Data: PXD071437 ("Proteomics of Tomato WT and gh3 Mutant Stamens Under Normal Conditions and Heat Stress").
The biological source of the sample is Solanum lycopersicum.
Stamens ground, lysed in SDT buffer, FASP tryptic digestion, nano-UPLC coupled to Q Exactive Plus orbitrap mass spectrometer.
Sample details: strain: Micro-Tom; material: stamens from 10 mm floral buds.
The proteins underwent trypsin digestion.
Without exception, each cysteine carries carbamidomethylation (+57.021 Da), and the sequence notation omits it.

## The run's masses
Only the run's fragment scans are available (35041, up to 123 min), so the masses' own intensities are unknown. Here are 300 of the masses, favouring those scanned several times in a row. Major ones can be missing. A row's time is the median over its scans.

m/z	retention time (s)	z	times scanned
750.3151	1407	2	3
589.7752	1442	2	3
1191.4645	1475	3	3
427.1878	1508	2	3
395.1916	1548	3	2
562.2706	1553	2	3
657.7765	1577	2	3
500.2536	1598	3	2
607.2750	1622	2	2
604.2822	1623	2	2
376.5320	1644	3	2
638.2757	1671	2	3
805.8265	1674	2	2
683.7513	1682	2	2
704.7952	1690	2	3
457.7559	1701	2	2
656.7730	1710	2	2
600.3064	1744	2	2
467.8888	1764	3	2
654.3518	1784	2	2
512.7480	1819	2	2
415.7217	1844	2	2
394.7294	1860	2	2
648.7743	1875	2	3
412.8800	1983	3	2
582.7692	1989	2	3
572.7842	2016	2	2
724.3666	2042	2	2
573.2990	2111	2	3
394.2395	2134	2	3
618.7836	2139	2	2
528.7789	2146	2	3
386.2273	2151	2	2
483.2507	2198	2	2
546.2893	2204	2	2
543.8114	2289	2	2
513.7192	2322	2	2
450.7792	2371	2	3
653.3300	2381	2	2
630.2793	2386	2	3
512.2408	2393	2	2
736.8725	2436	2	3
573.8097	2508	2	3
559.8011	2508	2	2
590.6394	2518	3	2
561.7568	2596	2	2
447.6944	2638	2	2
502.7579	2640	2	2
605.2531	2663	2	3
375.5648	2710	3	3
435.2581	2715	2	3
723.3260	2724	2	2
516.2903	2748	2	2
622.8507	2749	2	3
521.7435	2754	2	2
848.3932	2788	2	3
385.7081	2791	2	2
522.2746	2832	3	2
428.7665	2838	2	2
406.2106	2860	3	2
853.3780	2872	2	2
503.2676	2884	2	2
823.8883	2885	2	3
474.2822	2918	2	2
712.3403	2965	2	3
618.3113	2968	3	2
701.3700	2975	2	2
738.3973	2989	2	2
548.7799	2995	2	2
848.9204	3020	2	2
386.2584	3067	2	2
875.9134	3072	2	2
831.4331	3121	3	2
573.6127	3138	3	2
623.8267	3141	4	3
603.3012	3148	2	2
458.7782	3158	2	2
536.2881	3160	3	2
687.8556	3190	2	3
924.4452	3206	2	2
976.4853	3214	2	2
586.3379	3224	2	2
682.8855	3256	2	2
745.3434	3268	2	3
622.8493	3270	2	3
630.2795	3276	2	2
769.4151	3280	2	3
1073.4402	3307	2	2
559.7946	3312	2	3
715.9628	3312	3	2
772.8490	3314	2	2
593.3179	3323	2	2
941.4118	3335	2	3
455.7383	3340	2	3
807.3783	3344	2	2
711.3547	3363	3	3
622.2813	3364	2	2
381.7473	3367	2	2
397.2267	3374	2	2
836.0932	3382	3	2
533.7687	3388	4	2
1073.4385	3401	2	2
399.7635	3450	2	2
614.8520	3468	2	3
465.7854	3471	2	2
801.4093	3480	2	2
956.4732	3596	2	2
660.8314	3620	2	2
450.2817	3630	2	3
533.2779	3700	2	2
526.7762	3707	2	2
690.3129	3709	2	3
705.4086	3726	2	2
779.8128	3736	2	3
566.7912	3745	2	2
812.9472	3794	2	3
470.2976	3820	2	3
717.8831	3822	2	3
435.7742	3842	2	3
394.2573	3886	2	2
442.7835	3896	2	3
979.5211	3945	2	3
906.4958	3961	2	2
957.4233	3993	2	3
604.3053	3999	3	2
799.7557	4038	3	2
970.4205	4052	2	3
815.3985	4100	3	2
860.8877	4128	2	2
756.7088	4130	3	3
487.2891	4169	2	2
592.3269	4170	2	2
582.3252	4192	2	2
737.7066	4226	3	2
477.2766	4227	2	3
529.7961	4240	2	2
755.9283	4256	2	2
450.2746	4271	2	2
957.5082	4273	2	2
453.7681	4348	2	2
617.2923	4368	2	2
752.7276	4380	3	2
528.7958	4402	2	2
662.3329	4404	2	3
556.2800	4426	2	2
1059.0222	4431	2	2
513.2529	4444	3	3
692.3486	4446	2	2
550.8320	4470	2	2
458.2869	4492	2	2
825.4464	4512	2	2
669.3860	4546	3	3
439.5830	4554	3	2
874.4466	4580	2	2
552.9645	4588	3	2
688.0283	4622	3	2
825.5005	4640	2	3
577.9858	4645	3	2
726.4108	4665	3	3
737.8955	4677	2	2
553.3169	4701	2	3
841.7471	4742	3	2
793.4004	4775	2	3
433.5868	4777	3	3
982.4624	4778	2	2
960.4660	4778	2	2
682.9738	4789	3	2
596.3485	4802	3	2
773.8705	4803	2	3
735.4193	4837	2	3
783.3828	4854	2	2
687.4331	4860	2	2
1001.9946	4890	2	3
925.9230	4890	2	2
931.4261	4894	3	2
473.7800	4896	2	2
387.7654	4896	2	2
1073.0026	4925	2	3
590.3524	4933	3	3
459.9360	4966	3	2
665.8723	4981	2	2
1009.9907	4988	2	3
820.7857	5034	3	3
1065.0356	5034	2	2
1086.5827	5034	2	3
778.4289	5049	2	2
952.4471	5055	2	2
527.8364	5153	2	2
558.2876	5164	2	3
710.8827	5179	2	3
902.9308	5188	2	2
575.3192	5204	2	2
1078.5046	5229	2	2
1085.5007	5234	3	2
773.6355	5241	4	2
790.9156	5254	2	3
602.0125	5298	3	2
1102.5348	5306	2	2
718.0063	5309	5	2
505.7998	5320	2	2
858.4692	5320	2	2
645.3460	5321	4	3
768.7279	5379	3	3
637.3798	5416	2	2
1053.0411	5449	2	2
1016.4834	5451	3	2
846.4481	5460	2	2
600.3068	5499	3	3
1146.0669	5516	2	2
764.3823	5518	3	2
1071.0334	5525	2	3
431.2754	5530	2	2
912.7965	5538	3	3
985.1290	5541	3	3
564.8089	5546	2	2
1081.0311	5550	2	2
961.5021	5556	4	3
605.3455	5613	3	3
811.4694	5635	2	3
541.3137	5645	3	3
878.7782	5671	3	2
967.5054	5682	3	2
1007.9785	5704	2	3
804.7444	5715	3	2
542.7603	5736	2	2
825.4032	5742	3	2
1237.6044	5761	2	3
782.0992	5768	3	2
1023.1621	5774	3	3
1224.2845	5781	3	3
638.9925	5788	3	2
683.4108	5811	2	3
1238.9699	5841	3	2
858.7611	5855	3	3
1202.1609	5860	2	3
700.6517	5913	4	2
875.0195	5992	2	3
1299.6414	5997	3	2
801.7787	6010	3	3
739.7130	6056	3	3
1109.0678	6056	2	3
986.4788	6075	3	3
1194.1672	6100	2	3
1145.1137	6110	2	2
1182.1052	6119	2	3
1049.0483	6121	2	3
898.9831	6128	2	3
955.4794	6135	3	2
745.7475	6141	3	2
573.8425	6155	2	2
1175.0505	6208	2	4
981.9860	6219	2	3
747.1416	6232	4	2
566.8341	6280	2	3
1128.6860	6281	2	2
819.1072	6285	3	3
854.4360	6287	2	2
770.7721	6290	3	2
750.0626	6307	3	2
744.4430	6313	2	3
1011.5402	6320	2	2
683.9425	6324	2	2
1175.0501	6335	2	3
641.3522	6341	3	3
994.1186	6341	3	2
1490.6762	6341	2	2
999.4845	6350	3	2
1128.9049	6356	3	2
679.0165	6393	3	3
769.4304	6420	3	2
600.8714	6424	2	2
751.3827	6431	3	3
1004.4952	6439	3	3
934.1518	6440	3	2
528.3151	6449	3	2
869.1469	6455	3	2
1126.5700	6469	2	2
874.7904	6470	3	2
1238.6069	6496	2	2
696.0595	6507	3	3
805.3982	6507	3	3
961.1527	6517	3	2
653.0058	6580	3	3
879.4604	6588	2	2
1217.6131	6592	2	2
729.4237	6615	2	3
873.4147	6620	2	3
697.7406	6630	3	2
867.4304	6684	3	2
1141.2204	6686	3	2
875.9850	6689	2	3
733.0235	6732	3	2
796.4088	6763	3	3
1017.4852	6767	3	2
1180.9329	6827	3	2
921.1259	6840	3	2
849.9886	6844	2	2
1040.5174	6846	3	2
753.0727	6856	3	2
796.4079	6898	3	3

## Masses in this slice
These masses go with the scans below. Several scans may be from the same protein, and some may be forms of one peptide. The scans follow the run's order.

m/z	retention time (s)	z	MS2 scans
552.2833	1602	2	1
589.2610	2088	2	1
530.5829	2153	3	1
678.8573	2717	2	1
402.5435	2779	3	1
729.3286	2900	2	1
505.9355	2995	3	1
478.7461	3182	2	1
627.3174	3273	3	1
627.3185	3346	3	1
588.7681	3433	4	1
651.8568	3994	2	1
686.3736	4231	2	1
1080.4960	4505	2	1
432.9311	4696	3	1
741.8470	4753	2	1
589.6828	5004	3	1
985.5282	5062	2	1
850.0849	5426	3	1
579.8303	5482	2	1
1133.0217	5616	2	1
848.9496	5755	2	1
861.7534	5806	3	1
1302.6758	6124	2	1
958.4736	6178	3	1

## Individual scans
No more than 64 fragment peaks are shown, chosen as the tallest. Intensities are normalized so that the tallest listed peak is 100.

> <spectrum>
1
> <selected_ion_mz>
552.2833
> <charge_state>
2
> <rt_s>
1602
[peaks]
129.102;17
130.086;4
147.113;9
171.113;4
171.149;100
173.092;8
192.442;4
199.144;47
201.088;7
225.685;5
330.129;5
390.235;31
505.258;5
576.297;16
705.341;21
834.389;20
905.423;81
Candidate: VVAEEADGSVK (confidence 99%)
From: FAS1 domain-containing protein (LOC101244241, A0A3Q7JFW9)
Ions assigned:
- y1-H2O, 129.10
- y1-NH3, 130.09
- y1, 147.11
- VA internal, 171.11
- a2, 171.15
- AE-CO internal, 173.09
- b2, 199.14
- AE internal, 201.09
- AEE internal, 330.13
- y4, 390.24
- y5, 505.26
- y6, 576.30
- y7, 705.34
- y8, 834.39
- y9, 905.42

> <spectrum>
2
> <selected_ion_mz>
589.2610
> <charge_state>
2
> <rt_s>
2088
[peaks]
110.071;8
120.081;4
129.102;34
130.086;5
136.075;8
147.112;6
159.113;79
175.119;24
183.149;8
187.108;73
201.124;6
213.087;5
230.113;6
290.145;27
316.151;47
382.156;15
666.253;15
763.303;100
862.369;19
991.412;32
Candidate: SVEVPCTDDR (confidence 99%)
From: Carboxypeptidase (A0A3Q7H1H4)
Ions assigned:
- a2, 159.11
- y1, 175.12
- b2, 187.11
- y2, 290.15
- b3, 316.15
- y6++, 382.16
- y5, 666.25
- y6, 763.30
- y7, 862.37
- y8, 991.41

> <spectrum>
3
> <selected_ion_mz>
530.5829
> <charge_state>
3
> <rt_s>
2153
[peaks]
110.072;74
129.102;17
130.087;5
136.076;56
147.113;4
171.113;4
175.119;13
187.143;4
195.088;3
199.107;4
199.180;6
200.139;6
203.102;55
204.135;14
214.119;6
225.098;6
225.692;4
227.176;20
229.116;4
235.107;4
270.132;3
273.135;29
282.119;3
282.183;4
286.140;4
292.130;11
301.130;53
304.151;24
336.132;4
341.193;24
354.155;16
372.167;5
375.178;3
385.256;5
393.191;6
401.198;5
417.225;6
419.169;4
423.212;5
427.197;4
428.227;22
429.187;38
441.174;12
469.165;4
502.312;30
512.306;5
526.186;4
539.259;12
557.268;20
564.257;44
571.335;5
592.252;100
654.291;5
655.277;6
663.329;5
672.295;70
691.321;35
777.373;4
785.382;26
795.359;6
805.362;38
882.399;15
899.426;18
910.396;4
Candidate: HYAGYVNIDESHGK (confidence 80%) or HYAGYVNLDESHGK (confidence 20%)
I/L variants: identical fragment masses.
From: Carboxypeptidase (A0A3Q7H1H4)
Ions assigned for the first candidate:
- immonium H, 110.07
- y1-H2O, 129.10
- y1-NH3, 130.09
- immonium Y, 136.08
- y1, 147.11
- HG internal, 195.09
- y2, 204.14
- VN internal, 214.12
- SH internal, 225.10
- YA internal, 235.11
- y5-H2O++, 270.13
- a2, 273.14
- SHG internal, 282.12
- YAG internal, 292.13
- b2, 301.13
- y3, 341.19
- b3-H2O, 354.16
- b3, 372.17
- y7++, 393.19
- y4, 428.23
- b4, 429.19
- DESH internal, 469.17
- y5-H2O, 539.26
- y5, 557.27
- a5, 564.26
- b5, 592.25
- y6-H2O, 654.29
- a6, 663.33
- y6, 672.30
- b6, 691.32
- a7, 777.37
- y7, 785.38
- b7, 805.36
- y8-NH3, 882.40
- y8, 899.43

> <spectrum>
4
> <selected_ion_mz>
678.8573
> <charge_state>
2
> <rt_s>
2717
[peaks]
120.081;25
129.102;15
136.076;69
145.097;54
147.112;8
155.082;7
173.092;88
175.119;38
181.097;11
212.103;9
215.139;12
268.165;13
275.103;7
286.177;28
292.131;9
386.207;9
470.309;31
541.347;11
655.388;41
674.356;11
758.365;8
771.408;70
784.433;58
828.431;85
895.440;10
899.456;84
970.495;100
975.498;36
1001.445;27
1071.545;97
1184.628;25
Candidate: TALTADENAPVVR (confidence 99%)
From: FYVE-type domain-containing protein (LOC101268468, A0A3Q7GBL4)
Ions assigned:
- a2, 145.10
- b2-H2O, 155.08
- b2, 173.09
- y1, 175.12
- LT internal, 215.14
- b3-H2O, 268.17
- b3, 286.18
- y4, 470.31
- y5, 541.35
- y6, 655.39
- y7, 784.43
- y8, 899.46
- y9, 970.50
- y10, 1071.55
- y11, 1184.63
Likely co-fragmented peptide: NGPNFGPGQINSR, 2+, precursor 679.33. Ions: y6 674.36, y7 771.41, y8 828.43, y9 975.50

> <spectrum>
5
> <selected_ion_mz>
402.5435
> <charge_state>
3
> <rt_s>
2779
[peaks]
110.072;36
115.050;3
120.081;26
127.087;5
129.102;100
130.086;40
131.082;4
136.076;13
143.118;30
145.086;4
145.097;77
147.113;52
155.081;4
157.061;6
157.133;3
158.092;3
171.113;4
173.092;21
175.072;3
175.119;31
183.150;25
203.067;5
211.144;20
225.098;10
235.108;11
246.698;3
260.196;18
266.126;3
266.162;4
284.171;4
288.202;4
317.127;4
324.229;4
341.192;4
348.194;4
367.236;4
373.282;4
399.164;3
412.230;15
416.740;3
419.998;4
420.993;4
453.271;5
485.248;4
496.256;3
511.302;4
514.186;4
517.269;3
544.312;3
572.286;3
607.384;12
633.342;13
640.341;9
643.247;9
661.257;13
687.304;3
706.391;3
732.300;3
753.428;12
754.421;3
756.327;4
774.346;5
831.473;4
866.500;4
Candidate: TASDSHSFLLK (confidence 99%)
From: Carboxypeptidase (A0A3Q7H1H4)
Ions assigned:
- immonium H, 110.07
- immonium F, 120.08
- y1-H2O, 129.10
- y1-NH3, 130.09
- a2, 145.10
- y1, 147.11
- b2-H2O, 155.08
- b2, 173.09
- y2, 260.20
- SFL internal, 348.19
- y3, 373.28
- HSFL internal, 485.25
- y9++, 517.27
- y5, 607.38
- y7, 831.47

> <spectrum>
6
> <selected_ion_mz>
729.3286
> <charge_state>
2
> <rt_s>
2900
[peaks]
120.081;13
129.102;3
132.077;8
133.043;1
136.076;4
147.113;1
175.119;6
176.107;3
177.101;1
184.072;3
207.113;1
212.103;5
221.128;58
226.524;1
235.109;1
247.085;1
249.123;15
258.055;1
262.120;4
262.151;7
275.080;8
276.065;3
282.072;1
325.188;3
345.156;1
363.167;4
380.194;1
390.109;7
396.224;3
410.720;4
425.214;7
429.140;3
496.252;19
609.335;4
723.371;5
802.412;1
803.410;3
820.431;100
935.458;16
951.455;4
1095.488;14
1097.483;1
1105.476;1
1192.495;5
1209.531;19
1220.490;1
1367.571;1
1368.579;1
Candidate: no confident match

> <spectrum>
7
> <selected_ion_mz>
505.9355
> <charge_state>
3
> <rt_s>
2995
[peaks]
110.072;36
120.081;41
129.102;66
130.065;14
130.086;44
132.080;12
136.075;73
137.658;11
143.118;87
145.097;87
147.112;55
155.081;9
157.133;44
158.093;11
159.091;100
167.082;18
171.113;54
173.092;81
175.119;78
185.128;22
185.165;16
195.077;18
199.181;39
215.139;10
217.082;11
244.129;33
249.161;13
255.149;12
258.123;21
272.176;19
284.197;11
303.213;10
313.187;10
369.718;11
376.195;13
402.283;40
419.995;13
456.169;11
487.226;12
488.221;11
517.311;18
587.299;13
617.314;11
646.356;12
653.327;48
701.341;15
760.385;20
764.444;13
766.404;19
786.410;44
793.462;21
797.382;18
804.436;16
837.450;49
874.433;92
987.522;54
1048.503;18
Candidate: VATAWLNNEDVRK (confidence 99%)
From: Carboxypeptidase (A0A3Q7H1H4)
Ions assigned:
- y1-H2O, 129.10
- y1-NH3, 130.09
- a2, 143.12
- y1, 147.11
- immonium W, 159.09
- b2, 171.11
- ATA internal, 244.13
- y2, 303.21
- y3, 402.28
- y4, 517.31
- y9++, 587.30
- y5, 646.36
- y6, 760.39
- y7, 874.43
- y8, 987.52

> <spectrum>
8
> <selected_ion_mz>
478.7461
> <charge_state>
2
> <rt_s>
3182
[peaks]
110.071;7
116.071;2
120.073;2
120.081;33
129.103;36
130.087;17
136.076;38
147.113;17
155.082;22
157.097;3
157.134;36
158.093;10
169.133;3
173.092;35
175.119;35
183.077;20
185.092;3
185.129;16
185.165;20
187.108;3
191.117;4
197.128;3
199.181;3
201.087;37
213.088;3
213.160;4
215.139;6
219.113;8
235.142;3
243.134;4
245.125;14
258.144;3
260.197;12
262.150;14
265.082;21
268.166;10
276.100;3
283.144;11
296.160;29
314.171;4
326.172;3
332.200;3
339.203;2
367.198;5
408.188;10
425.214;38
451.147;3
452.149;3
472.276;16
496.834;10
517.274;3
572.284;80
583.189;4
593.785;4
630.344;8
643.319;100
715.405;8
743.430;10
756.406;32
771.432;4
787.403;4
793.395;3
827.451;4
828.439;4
Candidate: EALAFYSR (confidence 99%)
From: Carboxypeptidase (A0A3Q7H1H4)
Ions assigned:
- immonium F, 120.08
- immonium Y, 136.08
- AL-CO internal, 157.13
- y1-NH3, 158.09
- a2, 173.09
- y1, 175.12
- b2-H2O, 183.08
- AL internal, 185.13
- AF-CO internal, 191.12
- b2, 201.09
- AF internal, 219.11
- y2-NH3, 245.13
- y2, 262.15
- b3-H2O, 296.16
- b3, 314.17
- LAF internal, 332.20
- b4-H2O, 367.20
- y3-NH3, 408.19
- y3, 425.21
- y4, 572.28
- y5, 643.32
- y6, 756.41

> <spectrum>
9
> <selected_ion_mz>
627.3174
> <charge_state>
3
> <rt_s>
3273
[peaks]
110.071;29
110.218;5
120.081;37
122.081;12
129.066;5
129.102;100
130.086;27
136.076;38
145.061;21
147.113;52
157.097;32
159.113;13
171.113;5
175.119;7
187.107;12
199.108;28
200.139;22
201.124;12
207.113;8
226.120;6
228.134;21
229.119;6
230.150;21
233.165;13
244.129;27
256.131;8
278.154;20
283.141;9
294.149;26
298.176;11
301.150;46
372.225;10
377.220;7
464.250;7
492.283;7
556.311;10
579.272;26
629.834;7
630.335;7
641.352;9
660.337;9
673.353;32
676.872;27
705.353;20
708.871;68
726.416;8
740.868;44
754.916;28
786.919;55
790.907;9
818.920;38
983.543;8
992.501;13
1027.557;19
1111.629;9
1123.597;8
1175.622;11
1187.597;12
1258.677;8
Candidate: SGVGVASM(ox)GVM(ox)RPELVMK (confidence 95%)
From: V-type proton ATPase 16 kDa proteolipid subunit (O24011)
Ions assigned:
- y1-H2O, 129.10
- y1-NH3, 130.09
- b2, 145.06
- y1, 147.11
- b3-H2O, 226.12
- GVA internal, 228.13
- b3, 244.13
- y2, 278.15
- b4-H2O, 283.14
- b4, 301.15
- y3, 377.22
- y12-CH4SO++, 673.35
- y12++, 705.35
- y13-CH4SO++, 708.87
- y13++, 740.87
- y15-CH4SO++, 786.92
- y15++, 818.92
- y10-CH4SO, 1111.63
- y10, 1175.62

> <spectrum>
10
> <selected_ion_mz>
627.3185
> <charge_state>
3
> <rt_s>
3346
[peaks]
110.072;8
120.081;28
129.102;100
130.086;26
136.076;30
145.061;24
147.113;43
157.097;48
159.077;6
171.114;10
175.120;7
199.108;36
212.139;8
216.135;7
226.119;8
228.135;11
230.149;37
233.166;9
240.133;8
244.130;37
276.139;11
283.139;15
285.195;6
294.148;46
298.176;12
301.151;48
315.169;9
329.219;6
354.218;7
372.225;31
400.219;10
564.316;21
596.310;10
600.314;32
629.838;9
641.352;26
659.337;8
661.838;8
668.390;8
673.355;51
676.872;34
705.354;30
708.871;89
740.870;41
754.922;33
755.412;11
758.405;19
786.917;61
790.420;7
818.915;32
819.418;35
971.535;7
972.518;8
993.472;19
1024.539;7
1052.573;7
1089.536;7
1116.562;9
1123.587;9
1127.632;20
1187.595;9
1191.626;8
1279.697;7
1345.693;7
Same precursor as scan 9. A modification may sit on another residue here, which would move the fragments between the two sites. The peaks in common include that scan's b2, b3, b4, y1, y12++, y13++ and y15++.
Candidate: SGVGVASMGVM(ox)RPELVM(ox)K (confidence 95%)
From: V-type proton ATPase 16 kDa proteolipid subunit (O24011)
Ions assigned:
- y1-H2O, 129.10
- y1-NH3, 130.09
- b2, 145.06
- y1, 147.11
- a3, 216.14
- b3-H2O, 226.12
- GVA internal, 228.14
- y2-CH4SO, 230.15
- b3, 244.13
- y2-H2O, 276.14
- b4-H2O, 283.14
- y2, 294.15
- b4, 301.15
- GVAS internal, 315.17
- y3-CH4SO, 329.22
- a5, 372.23
- b5, 400.22
- y10-CH4SO++, 564.32
- y10++, 596.31
- y11-CH4SO++, 629.84
- y11++, 661.84
- y12-CH4SO++, 673.36
- y12++, 705.35
- y13-CH4SO++, 708.87
- y13++, 740.87
- y15-CH4SO++, 786.92
- y15++, 818.92
- y15++ M+1, 819.42
- y8-CH4SO, 971.54
- y10-CH4SO, 1127.63
- y10, 1191.63
- y12-CH4SO, 1345.69

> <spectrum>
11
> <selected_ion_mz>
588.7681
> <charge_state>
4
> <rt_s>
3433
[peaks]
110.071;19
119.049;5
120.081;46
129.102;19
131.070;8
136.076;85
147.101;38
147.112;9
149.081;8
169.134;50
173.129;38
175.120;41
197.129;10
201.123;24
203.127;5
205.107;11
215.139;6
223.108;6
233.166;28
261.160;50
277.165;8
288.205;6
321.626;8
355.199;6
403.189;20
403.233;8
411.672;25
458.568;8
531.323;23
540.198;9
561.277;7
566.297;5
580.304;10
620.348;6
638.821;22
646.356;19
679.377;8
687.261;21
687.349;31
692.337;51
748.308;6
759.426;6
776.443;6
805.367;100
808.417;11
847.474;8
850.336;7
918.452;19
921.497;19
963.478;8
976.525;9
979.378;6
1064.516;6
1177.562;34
Candidate: ACHGNFYEPVGSNCLDKLDR (confidence 99%)
From: Carboxypeptidase (A0A3Q7H1H4)
Ions assigned:
- immonium H, 110.07
- immonium F, 120.08
- immonium Y, 136.08
- y1, 175.12
- y3, 403.23
- y12+++, 458.57
- y4, 531.32
- b5, 540.20
- y11++, 638.82
- y5, 646.36
- b6, 687.26
- y12++, 687.35
- y6, 759.43
- b7, 850.34
- b8, 979.38
- y10, 1177.56

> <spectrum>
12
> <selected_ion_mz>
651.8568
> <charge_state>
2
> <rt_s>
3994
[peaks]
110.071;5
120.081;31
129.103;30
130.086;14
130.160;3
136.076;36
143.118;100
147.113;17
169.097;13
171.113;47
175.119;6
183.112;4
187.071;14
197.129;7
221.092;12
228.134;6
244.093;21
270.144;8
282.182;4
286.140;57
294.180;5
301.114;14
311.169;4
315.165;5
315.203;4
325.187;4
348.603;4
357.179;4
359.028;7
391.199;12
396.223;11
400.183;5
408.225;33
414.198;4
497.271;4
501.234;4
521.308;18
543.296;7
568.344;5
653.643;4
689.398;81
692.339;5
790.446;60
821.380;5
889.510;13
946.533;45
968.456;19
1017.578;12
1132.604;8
Candidate: GIDAGVTPAINFK (confidence 99%)
From: Carboxypeptidase (A0A3Q7H1H4)
Ions assigned:
- immonium F, 120.08
- y1-H2O, 129.10
- y1-NH3, 130.09
- a2, 143.12
- y1, 147.11
- PA internal, 169.10
- b2, 171.11
- DA internal, 187.07
- IN internal, 228.13
- DAG internal, 244.09
- TPA internal, 270.14
- PAI internal, 282.18
- b3, 286.14
- y2, 294.18
- b4, 357.18
- y3-NH3, 391.20
- PAIN internal, 396.22
- y3, 408.23
- b5, 414.20
- y4, 521.31
- PAINF internal, 543.30
- y6, 689.40
- y7, 790.45
- y8, 889.51
- y9, 946.53
- y10, 1017.58
- y11, 1132.60

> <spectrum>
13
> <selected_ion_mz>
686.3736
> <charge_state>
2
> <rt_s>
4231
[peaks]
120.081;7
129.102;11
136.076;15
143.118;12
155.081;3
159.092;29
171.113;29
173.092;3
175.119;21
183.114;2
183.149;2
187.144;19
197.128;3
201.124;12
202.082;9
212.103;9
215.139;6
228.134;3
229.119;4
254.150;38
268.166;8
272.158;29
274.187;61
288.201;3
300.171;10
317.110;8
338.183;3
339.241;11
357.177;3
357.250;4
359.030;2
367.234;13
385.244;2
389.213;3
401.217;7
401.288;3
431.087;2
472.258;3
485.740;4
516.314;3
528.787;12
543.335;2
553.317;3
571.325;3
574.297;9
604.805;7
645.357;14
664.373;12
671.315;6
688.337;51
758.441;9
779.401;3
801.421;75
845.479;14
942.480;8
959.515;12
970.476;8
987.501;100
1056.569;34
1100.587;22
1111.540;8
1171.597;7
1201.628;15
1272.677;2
Candidate: VATLWLNNADVR (confidence 99%)
From: Carboxypeptidase (A0A3Q7H1H4)
Ions assigned:
- a2, 143.12
- AT-H2O internal, 155.08
- immonium W, 159.09
- b2, 171.11
- AT internal, 173.09
- y1, 175.12
- TL-CO internal, 187.14
- TL-H2O internal, 197.13
- TL internal, 215.14
- LN internal, 228.13
- b3-H2O, 254.15
- b3, 272.16
- y2, 274.19
- LW internal, 300.17
- a4, 357.25
- b4-H2O, 367.23
- b4, 385.24
- y3, 389.21
- y7++, 401.22
- ATLW internal, 472.26
- y8-NH3++, 485.74
- b5-H2O, 553.32
- b5, 571.33
- y5, 574.30
- y6-NH3, 671.32
- y6, 688.34
- y7, 801.42
- y8-NH3, 970.48
- y8, 987.50
- y9, 1100.59
- y10, 1201.63
- y11, 1272.68
Likely co-fragmented peptide: SNDPNSLEDILR, 2+, precursor 686.84. Ions: b2 202.08, y2 288.20, b3 317.11, y3 401.29, y4 516.31, y5 645.36, y6 758.44, y8 959.52, y9 1056.57, y10 1171.60

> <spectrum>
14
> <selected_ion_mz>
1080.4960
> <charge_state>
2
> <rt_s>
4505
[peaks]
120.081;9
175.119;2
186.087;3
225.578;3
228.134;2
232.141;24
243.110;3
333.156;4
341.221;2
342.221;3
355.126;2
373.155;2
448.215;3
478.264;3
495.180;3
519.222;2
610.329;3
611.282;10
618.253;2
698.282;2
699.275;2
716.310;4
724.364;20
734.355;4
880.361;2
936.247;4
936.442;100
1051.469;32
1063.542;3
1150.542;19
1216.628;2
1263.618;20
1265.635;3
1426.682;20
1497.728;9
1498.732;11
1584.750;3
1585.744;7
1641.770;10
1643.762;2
Candidate: FGQGEGSAYLVDPDIYTDGR (confidence 99%)
From: FAS1 domain-containing protein (LOC101244241, A0A3Q7JFW9)
Ions assigned:
- immonium F, 120.08
- y1, 175.12
- GQ internal, 186.09
- y2, 232.14
- GQG internal, 243.11
- b3, 333.16
- b4-NH3, 373.16
- y4, 448.22
- b5, 519.22
- y5, 611.28
- b8-H2O, 716.31
- y6, 724.36
- b9-NH3, 880.36
- y8, 936.44
- y9, 1051.47
- y10, 1150.54
- y11, 1263.62
- y12, 1426.68
- y13, 1497.73
- y13 M+1, 1498.73
- y14, 1584.75
- y15, 1641.77

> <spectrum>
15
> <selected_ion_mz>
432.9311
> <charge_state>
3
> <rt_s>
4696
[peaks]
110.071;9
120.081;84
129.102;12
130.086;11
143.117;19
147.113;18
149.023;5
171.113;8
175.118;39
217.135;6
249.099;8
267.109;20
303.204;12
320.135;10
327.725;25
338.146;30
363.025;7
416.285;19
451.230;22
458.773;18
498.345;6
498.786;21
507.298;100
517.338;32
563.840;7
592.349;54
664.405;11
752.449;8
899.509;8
Candidate: LGLPFDRPLLR (confidence 99%)
From: Probable Ufm1-specific protease (LOC101255383, A0A3Q7GE94)
Ions assigned:
- immonium F, 120.08
- a2, 143.12
- b2, 171.11
- y1, 175.12
- y5++, 327.73
- y7++, 458.77
- y4, 498.35
- y8-NH3++, 498.79
- y8++, 507.30
- y9++, 563.84
- y10++, 592.35
- y6-NH3, 752.45
- y7-NH3, 899.51

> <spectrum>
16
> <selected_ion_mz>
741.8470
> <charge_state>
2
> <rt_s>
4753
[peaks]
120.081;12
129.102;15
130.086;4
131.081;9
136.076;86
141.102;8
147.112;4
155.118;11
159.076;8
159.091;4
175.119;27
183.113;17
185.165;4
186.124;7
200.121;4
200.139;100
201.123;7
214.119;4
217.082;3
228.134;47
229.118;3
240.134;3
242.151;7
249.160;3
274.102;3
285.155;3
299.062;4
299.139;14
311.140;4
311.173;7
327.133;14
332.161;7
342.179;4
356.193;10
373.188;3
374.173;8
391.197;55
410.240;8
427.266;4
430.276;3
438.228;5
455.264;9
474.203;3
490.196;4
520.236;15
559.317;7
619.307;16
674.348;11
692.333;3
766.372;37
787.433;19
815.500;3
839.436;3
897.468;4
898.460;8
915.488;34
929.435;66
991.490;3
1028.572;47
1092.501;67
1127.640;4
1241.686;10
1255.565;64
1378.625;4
Candidate: NLYYYFVESER (confidence 99%)
From: Carboxypeptidase (A0A3Q7H1H4)
Ions assigned:
- immonium F, 120.08
- immonium Y, 136.08
- y1, 175.12
- a2, 200.14
- VE-CO internal, 201.12
- ES internal, 217.08
- b2, 228.13
- VE internal, 229.12
- YY-CO internal, 299.14
- YF internal, 311.14
- YY internal, 327.13
- b3-H2O, 373.19
- b3-NH3, 374.17
- b3, 391.20
- YYF internal, 474.20
- YYY internal, 490.20
- y4, 520.24
- y5, 619.31
- y6, 766.37
- y7, 929.44
- b8, 1092.50
- y9, 1255.57
Likely co-fragmented peptide: AGINVIQIDEAALR, 2+, precursor 741.92. Ions: b3 242.15, b4 356.19, y4 430.28, b5 455.26, y5 559.32, y6 674.35, y7 787.43, y8 915.49, y9 1028.57, y10 1127.64, y11 1241.69

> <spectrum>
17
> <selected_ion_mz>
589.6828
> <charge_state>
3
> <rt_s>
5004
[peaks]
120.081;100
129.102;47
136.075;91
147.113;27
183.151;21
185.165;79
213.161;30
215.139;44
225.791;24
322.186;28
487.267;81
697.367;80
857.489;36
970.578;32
Candidate: IVQEILTIEIKPGWK (confidence 90%)
From: DnaJ like protein (t19-8, Q9FEW7)
Ions assigned:
- y1-H2O, 129.10
- y1, 147.11
- a2, 185.17
- b2, 213.16
- y4, 487.27
- y7, 857.49
- y8, 970.58

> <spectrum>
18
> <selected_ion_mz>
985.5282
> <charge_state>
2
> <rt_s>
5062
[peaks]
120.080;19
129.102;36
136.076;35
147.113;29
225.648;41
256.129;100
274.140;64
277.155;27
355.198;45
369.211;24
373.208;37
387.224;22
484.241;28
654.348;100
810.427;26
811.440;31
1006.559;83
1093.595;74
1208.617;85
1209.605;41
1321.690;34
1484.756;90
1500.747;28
Candidate: VSSVIYLDSPVGVGLSYSK (confidence 99%)
From: Carboxypeptidase (A0A3Q7H1H4)
Ions assigned:
- y1-H2O, 129.10
- immonium Y, 136.08
- y1, 147.11
- b3-H2O, 256.13
- b3, 274.14
- IY internal, 277.16
- b4-H2O, 355.20
- b4, 373.21
- SSVI internal, 387.22
- y4, 484.24
- y6, 654.35
- y10, 1006.56
- y11, 1093.60
- y12, 1208.62
- y13, 1321.69
- y14, 1484.76

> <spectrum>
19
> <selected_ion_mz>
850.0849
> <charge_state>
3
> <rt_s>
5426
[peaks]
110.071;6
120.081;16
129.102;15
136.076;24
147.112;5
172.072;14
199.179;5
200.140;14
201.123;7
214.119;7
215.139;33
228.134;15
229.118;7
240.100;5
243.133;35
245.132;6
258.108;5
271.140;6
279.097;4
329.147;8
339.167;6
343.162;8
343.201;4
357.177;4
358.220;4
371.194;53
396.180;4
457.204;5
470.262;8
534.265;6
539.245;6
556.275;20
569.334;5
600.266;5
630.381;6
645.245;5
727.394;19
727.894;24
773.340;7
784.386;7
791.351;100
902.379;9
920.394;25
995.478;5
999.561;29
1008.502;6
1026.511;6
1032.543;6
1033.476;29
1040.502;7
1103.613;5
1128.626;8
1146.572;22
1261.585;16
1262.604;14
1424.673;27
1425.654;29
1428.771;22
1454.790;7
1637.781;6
Candidate: IEQVVNDLNVYDILEPCYHSK (confidence 99%)
From: Carboxypeptidase (A0A3Q7H1H4)
Ions assigned:
- immonium H, 110.07
- y1-H2O, 129.10
- immonium Y, 136.08
- y1, 147.11
- QV-CO internal, 200.14
- DL-CO internal, 201.12
- VN internal, 214.12
- a2, 215.14
- QV internal, 228.13
- DL internal, 229.12
- EQ-H2O internal, 240.10
- b2, 243.13
- EQ internal, 258.11
- YD internal, 279.10
- VND internal, 329.15
- EQV-H2O internal, 339.17
- NDL internal, 343.16
- a3, 343.20
- EQV internal, 357.18
- b3, 371.19
- y6++, 396.18
- NDLN internal, 457.20
- b4, 470.26
- y4, 534.27
- b5, 569.33
- PCYHS internal, 645.25
- y6-H2O, 773.34
- y6, 791.35
- y7-H2O, 902.38
- y7, 920.39
- b9-NH3, 1008.50
- y8, 1033.48
- y9, 1146.57
- y10, 1261.59
- y11, 1424.67
- y13, 1637.78

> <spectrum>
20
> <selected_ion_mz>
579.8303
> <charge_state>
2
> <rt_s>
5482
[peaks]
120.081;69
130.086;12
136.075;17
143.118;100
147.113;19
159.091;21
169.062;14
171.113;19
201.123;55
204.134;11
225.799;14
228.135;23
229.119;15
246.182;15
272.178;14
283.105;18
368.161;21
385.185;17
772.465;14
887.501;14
Candidate: GLTDWINIVK (confidence 95%)
From: FYVE-type domain-containing protein (LOC101268468, A0A3Q7GBL4)
Ions assigned:
- y1-NH3, 130.09
- a2, 143.12
- y1, 147.11
- immonium W, 159.09
- b2, 171.11
- IN internal, 228.14
- y2, 246.18
- y7, 887.50

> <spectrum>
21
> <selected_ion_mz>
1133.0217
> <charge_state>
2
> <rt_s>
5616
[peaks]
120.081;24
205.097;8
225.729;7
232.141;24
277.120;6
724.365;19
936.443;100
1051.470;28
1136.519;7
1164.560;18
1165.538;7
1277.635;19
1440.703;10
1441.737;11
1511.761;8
Candidate: FGFEEGSAYLIDPDIYTDGR (confidence 90%)
From: a variant or close relative of FAS1 domain-containing protein (LOC101244241, A0A3Q7JFW9)
Ions assigned:
- immonium F, 120.08
- b2, 205.10
- y2, 232.14
- FE internal, 277.12
- y6, 724.37
- y8, 936.44
- y9, 1051.47
- y10, 1164.56
- y11, 1277.64
- y12, 1440.70

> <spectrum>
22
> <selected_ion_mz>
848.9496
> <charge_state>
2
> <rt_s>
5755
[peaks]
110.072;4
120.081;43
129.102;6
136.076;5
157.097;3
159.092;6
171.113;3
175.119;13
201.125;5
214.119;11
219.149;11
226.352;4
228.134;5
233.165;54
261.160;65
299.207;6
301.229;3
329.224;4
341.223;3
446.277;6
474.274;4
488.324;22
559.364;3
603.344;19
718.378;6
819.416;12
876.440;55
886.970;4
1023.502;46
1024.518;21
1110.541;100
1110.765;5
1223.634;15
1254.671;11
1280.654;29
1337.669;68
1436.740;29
Candidate: no confident match

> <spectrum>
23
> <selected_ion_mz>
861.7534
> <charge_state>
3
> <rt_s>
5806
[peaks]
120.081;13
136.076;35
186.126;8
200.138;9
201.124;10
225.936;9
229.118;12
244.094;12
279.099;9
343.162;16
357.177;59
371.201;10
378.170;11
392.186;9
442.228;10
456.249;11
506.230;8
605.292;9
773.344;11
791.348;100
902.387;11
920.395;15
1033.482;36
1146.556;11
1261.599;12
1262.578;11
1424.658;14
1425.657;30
Candidate: IDQVVYDLNVYDILEPCYHSK (confidence 99%)
From: Carboxypeptidase (A0A3Q7H1H4)
Ions assigned:
- immonium Y, 136.08
- a2, 201.12
- b2, 229.12
- DQ internal, 244.09
- YD internal, 279.10
- DQV internal, 343.16
- b3, 357.18
- y3, 371.20
- DQVV internal, 442.23
- b4, 456.25
- y6-H2O, 773.34
- y6, 791.35
- y7-H2O, 902.39
- y7, 920.40
- y8, 1033.48
- y9, 1146.56
- y10, 1261.60
- y11, 1424.66

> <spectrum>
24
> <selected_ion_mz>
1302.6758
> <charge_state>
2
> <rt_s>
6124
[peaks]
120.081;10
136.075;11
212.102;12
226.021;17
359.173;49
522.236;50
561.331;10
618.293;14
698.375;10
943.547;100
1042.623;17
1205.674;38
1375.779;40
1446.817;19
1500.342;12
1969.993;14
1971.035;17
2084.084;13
Candidate: NPFYISGESYAGIYVPTLASEVVK (confidence 90%)
From: Carboxypeptidase (A0A3Q7H1H4)
Ions assigned:
- immonium F, 120.08
- immonium Y, 136.08
- b2, 212.10
- b3, 359.17
- b4, 522.24
- y5, 561.33
- b5-NH3, 618.29
- y9, 943.55
- y10, 1042.62
- y11, 1205.67
- y13, 1375.78
- y14, 1446.82
- y19, 1969.99

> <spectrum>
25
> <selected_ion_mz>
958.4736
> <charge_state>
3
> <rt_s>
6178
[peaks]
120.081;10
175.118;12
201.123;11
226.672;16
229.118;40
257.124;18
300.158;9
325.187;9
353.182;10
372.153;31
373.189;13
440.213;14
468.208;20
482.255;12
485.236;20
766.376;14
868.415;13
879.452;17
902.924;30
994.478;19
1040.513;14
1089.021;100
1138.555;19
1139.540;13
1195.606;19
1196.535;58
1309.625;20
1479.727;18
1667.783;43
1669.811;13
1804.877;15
Candidate: IDANALVPFQHGMGLISDDLYEEAVR (confidence 99%)
From: Carboxypeptidase (A0A3Q7H1H4)
Ions assigned:
- immonium F, 120.08
- y1, 175.12
- a2, 201.12
- b2, 229.12
- ANA internal, 257.12
- b3, 300.16
- DANA internal, 372.15
- PFQ internal, 373.19
- b5-NH3, 468.21
- b5, 485.24
- y6, 766.38
- y7, 879.45
- y16++, 902.92
- y8, 994.48
- y18++, 1040.51
- y19++, 1089.02
- y20++, 1138.56
- y10, 1196.54
- y11, 1309.63
- y13, 1479.73
- y15, 1667.78
- y16, 1804.88

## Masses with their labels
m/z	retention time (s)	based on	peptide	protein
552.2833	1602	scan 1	VVAEEADGSVK	FAS1 domain-containing protein (A0A3Q7JFW9)
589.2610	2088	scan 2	SVEVPCTDDR	Carboxypeptidase (A0A3Q7H1H4)
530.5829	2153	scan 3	HYAGYVNIDESHGK (I or L uncertain)	Carboxypeptidase (A0A3Q7H1H4)
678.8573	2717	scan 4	TALTADENAPVVR	FYVE-type domain-containing protein (A0A3Q7GBL4)
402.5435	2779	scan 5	TASDSHSFLLK	Carboxypeptidase (A0A3Q7H1H4)
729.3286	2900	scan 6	no label	-
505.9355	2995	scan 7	VATAWLNNEDVRK	Carboxypeptidase (A0A3Q7H1H4)
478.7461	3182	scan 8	EALAFYSR	Carboxypeptidase (A0A3Q7H1H4)
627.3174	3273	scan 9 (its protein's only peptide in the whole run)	SGVGVASM(ox)GVM(ox)RPELVMK	V-type proton ATPase 16 kDa proteolipid subunit (O24011) (rests on one peptide)
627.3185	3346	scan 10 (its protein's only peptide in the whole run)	SGVGVASMGVM(ox)RPELVM(ox)K	V-type proton ATPase 16 kDa proteolipid subunit (O24011) (rests on one peptide)
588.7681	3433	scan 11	ACHGNFYEPVGSNCLDKLDR	Carboxypeptidase (A0A3Q7H1H4)
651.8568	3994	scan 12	GIDAGVTPAINFK	Carboxypeptidase (A0A3Q7H1H4)
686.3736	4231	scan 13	VATLWLNNADVR	Carboxypeptidase (A0A3Q7H1H4)
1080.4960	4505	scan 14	FGQGEGSAYLVDPDIYTDGR	FAS1 domain-containing protein (A0A3Q7JFW9)
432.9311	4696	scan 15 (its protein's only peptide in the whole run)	LGLPFDRPLLR	Probable Ufm1-specific protease (A0A3Q7GE94) (rests on one peptide)
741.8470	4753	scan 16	NLYYYFVESER	Carboxypeptidase (A0A3Q7H1H4)
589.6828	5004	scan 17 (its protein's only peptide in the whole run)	IVQEILTIEIKPGWK	t19-8 (rests on one peptide)
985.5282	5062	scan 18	VSSVIYLDSPVGVGLSYSK	Carboxypeptidase (A0A3Q7H1H4)
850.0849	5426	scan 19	IEQVVNDLNVYDILEPCYHSK	Carboxypeptidase (A0A3Q7H1H4)
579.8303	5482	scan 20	GLTDWINIVK	FYVE-type domain-containing protein (A0A3Q7GBL4)
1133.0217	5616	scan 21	FGFEEGSAYLIDPDIYTDGR	a variant or close relative of FAS1 domain-containing protein (A0A3Q7JFW9)
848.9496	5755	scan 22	no label	-
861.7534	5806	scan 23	IDQVVYDLNVYDILEPCYHSK	Carboxypeptidase (A0A3Q7H1H4)
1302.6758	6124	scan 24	NPFYISGESYAGIYVPTLASEVVK	Carboxypeptidase (A0A3Q7H1H4)
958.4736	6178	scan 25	IDANALVPFQHGMGLISDDLYEEAVR	Carboxypeptidase (A0A3Q7H1H4)

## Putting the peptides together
- Scans 1, 14 and 21: 3 peptides of FAS1 domain-containing protein (LOC101244241, A0A3Q7JFW9) or of its close relatives.
- Scans 2, 3, 5, 7, 8, 11, 12, 13, 16, 18, 19, 23, 24 and 25: 14 peptides of Carboxypeptidase (A0A3Q7H1H4). These scans cover residues 32-56, 161-184, 468-475, 581-591, 687-707, 764-785, 1017-1035, 1092-1104, 1117-1183 and 1250-1262 of its 1389 residues.
- Scans 4 and 20: 2 peptides of FYVE-type domain-containing protein (LOC101268468, A0A3Q7GBL4). These scans cover residues 396-405 and 455-467 of its 563 residues.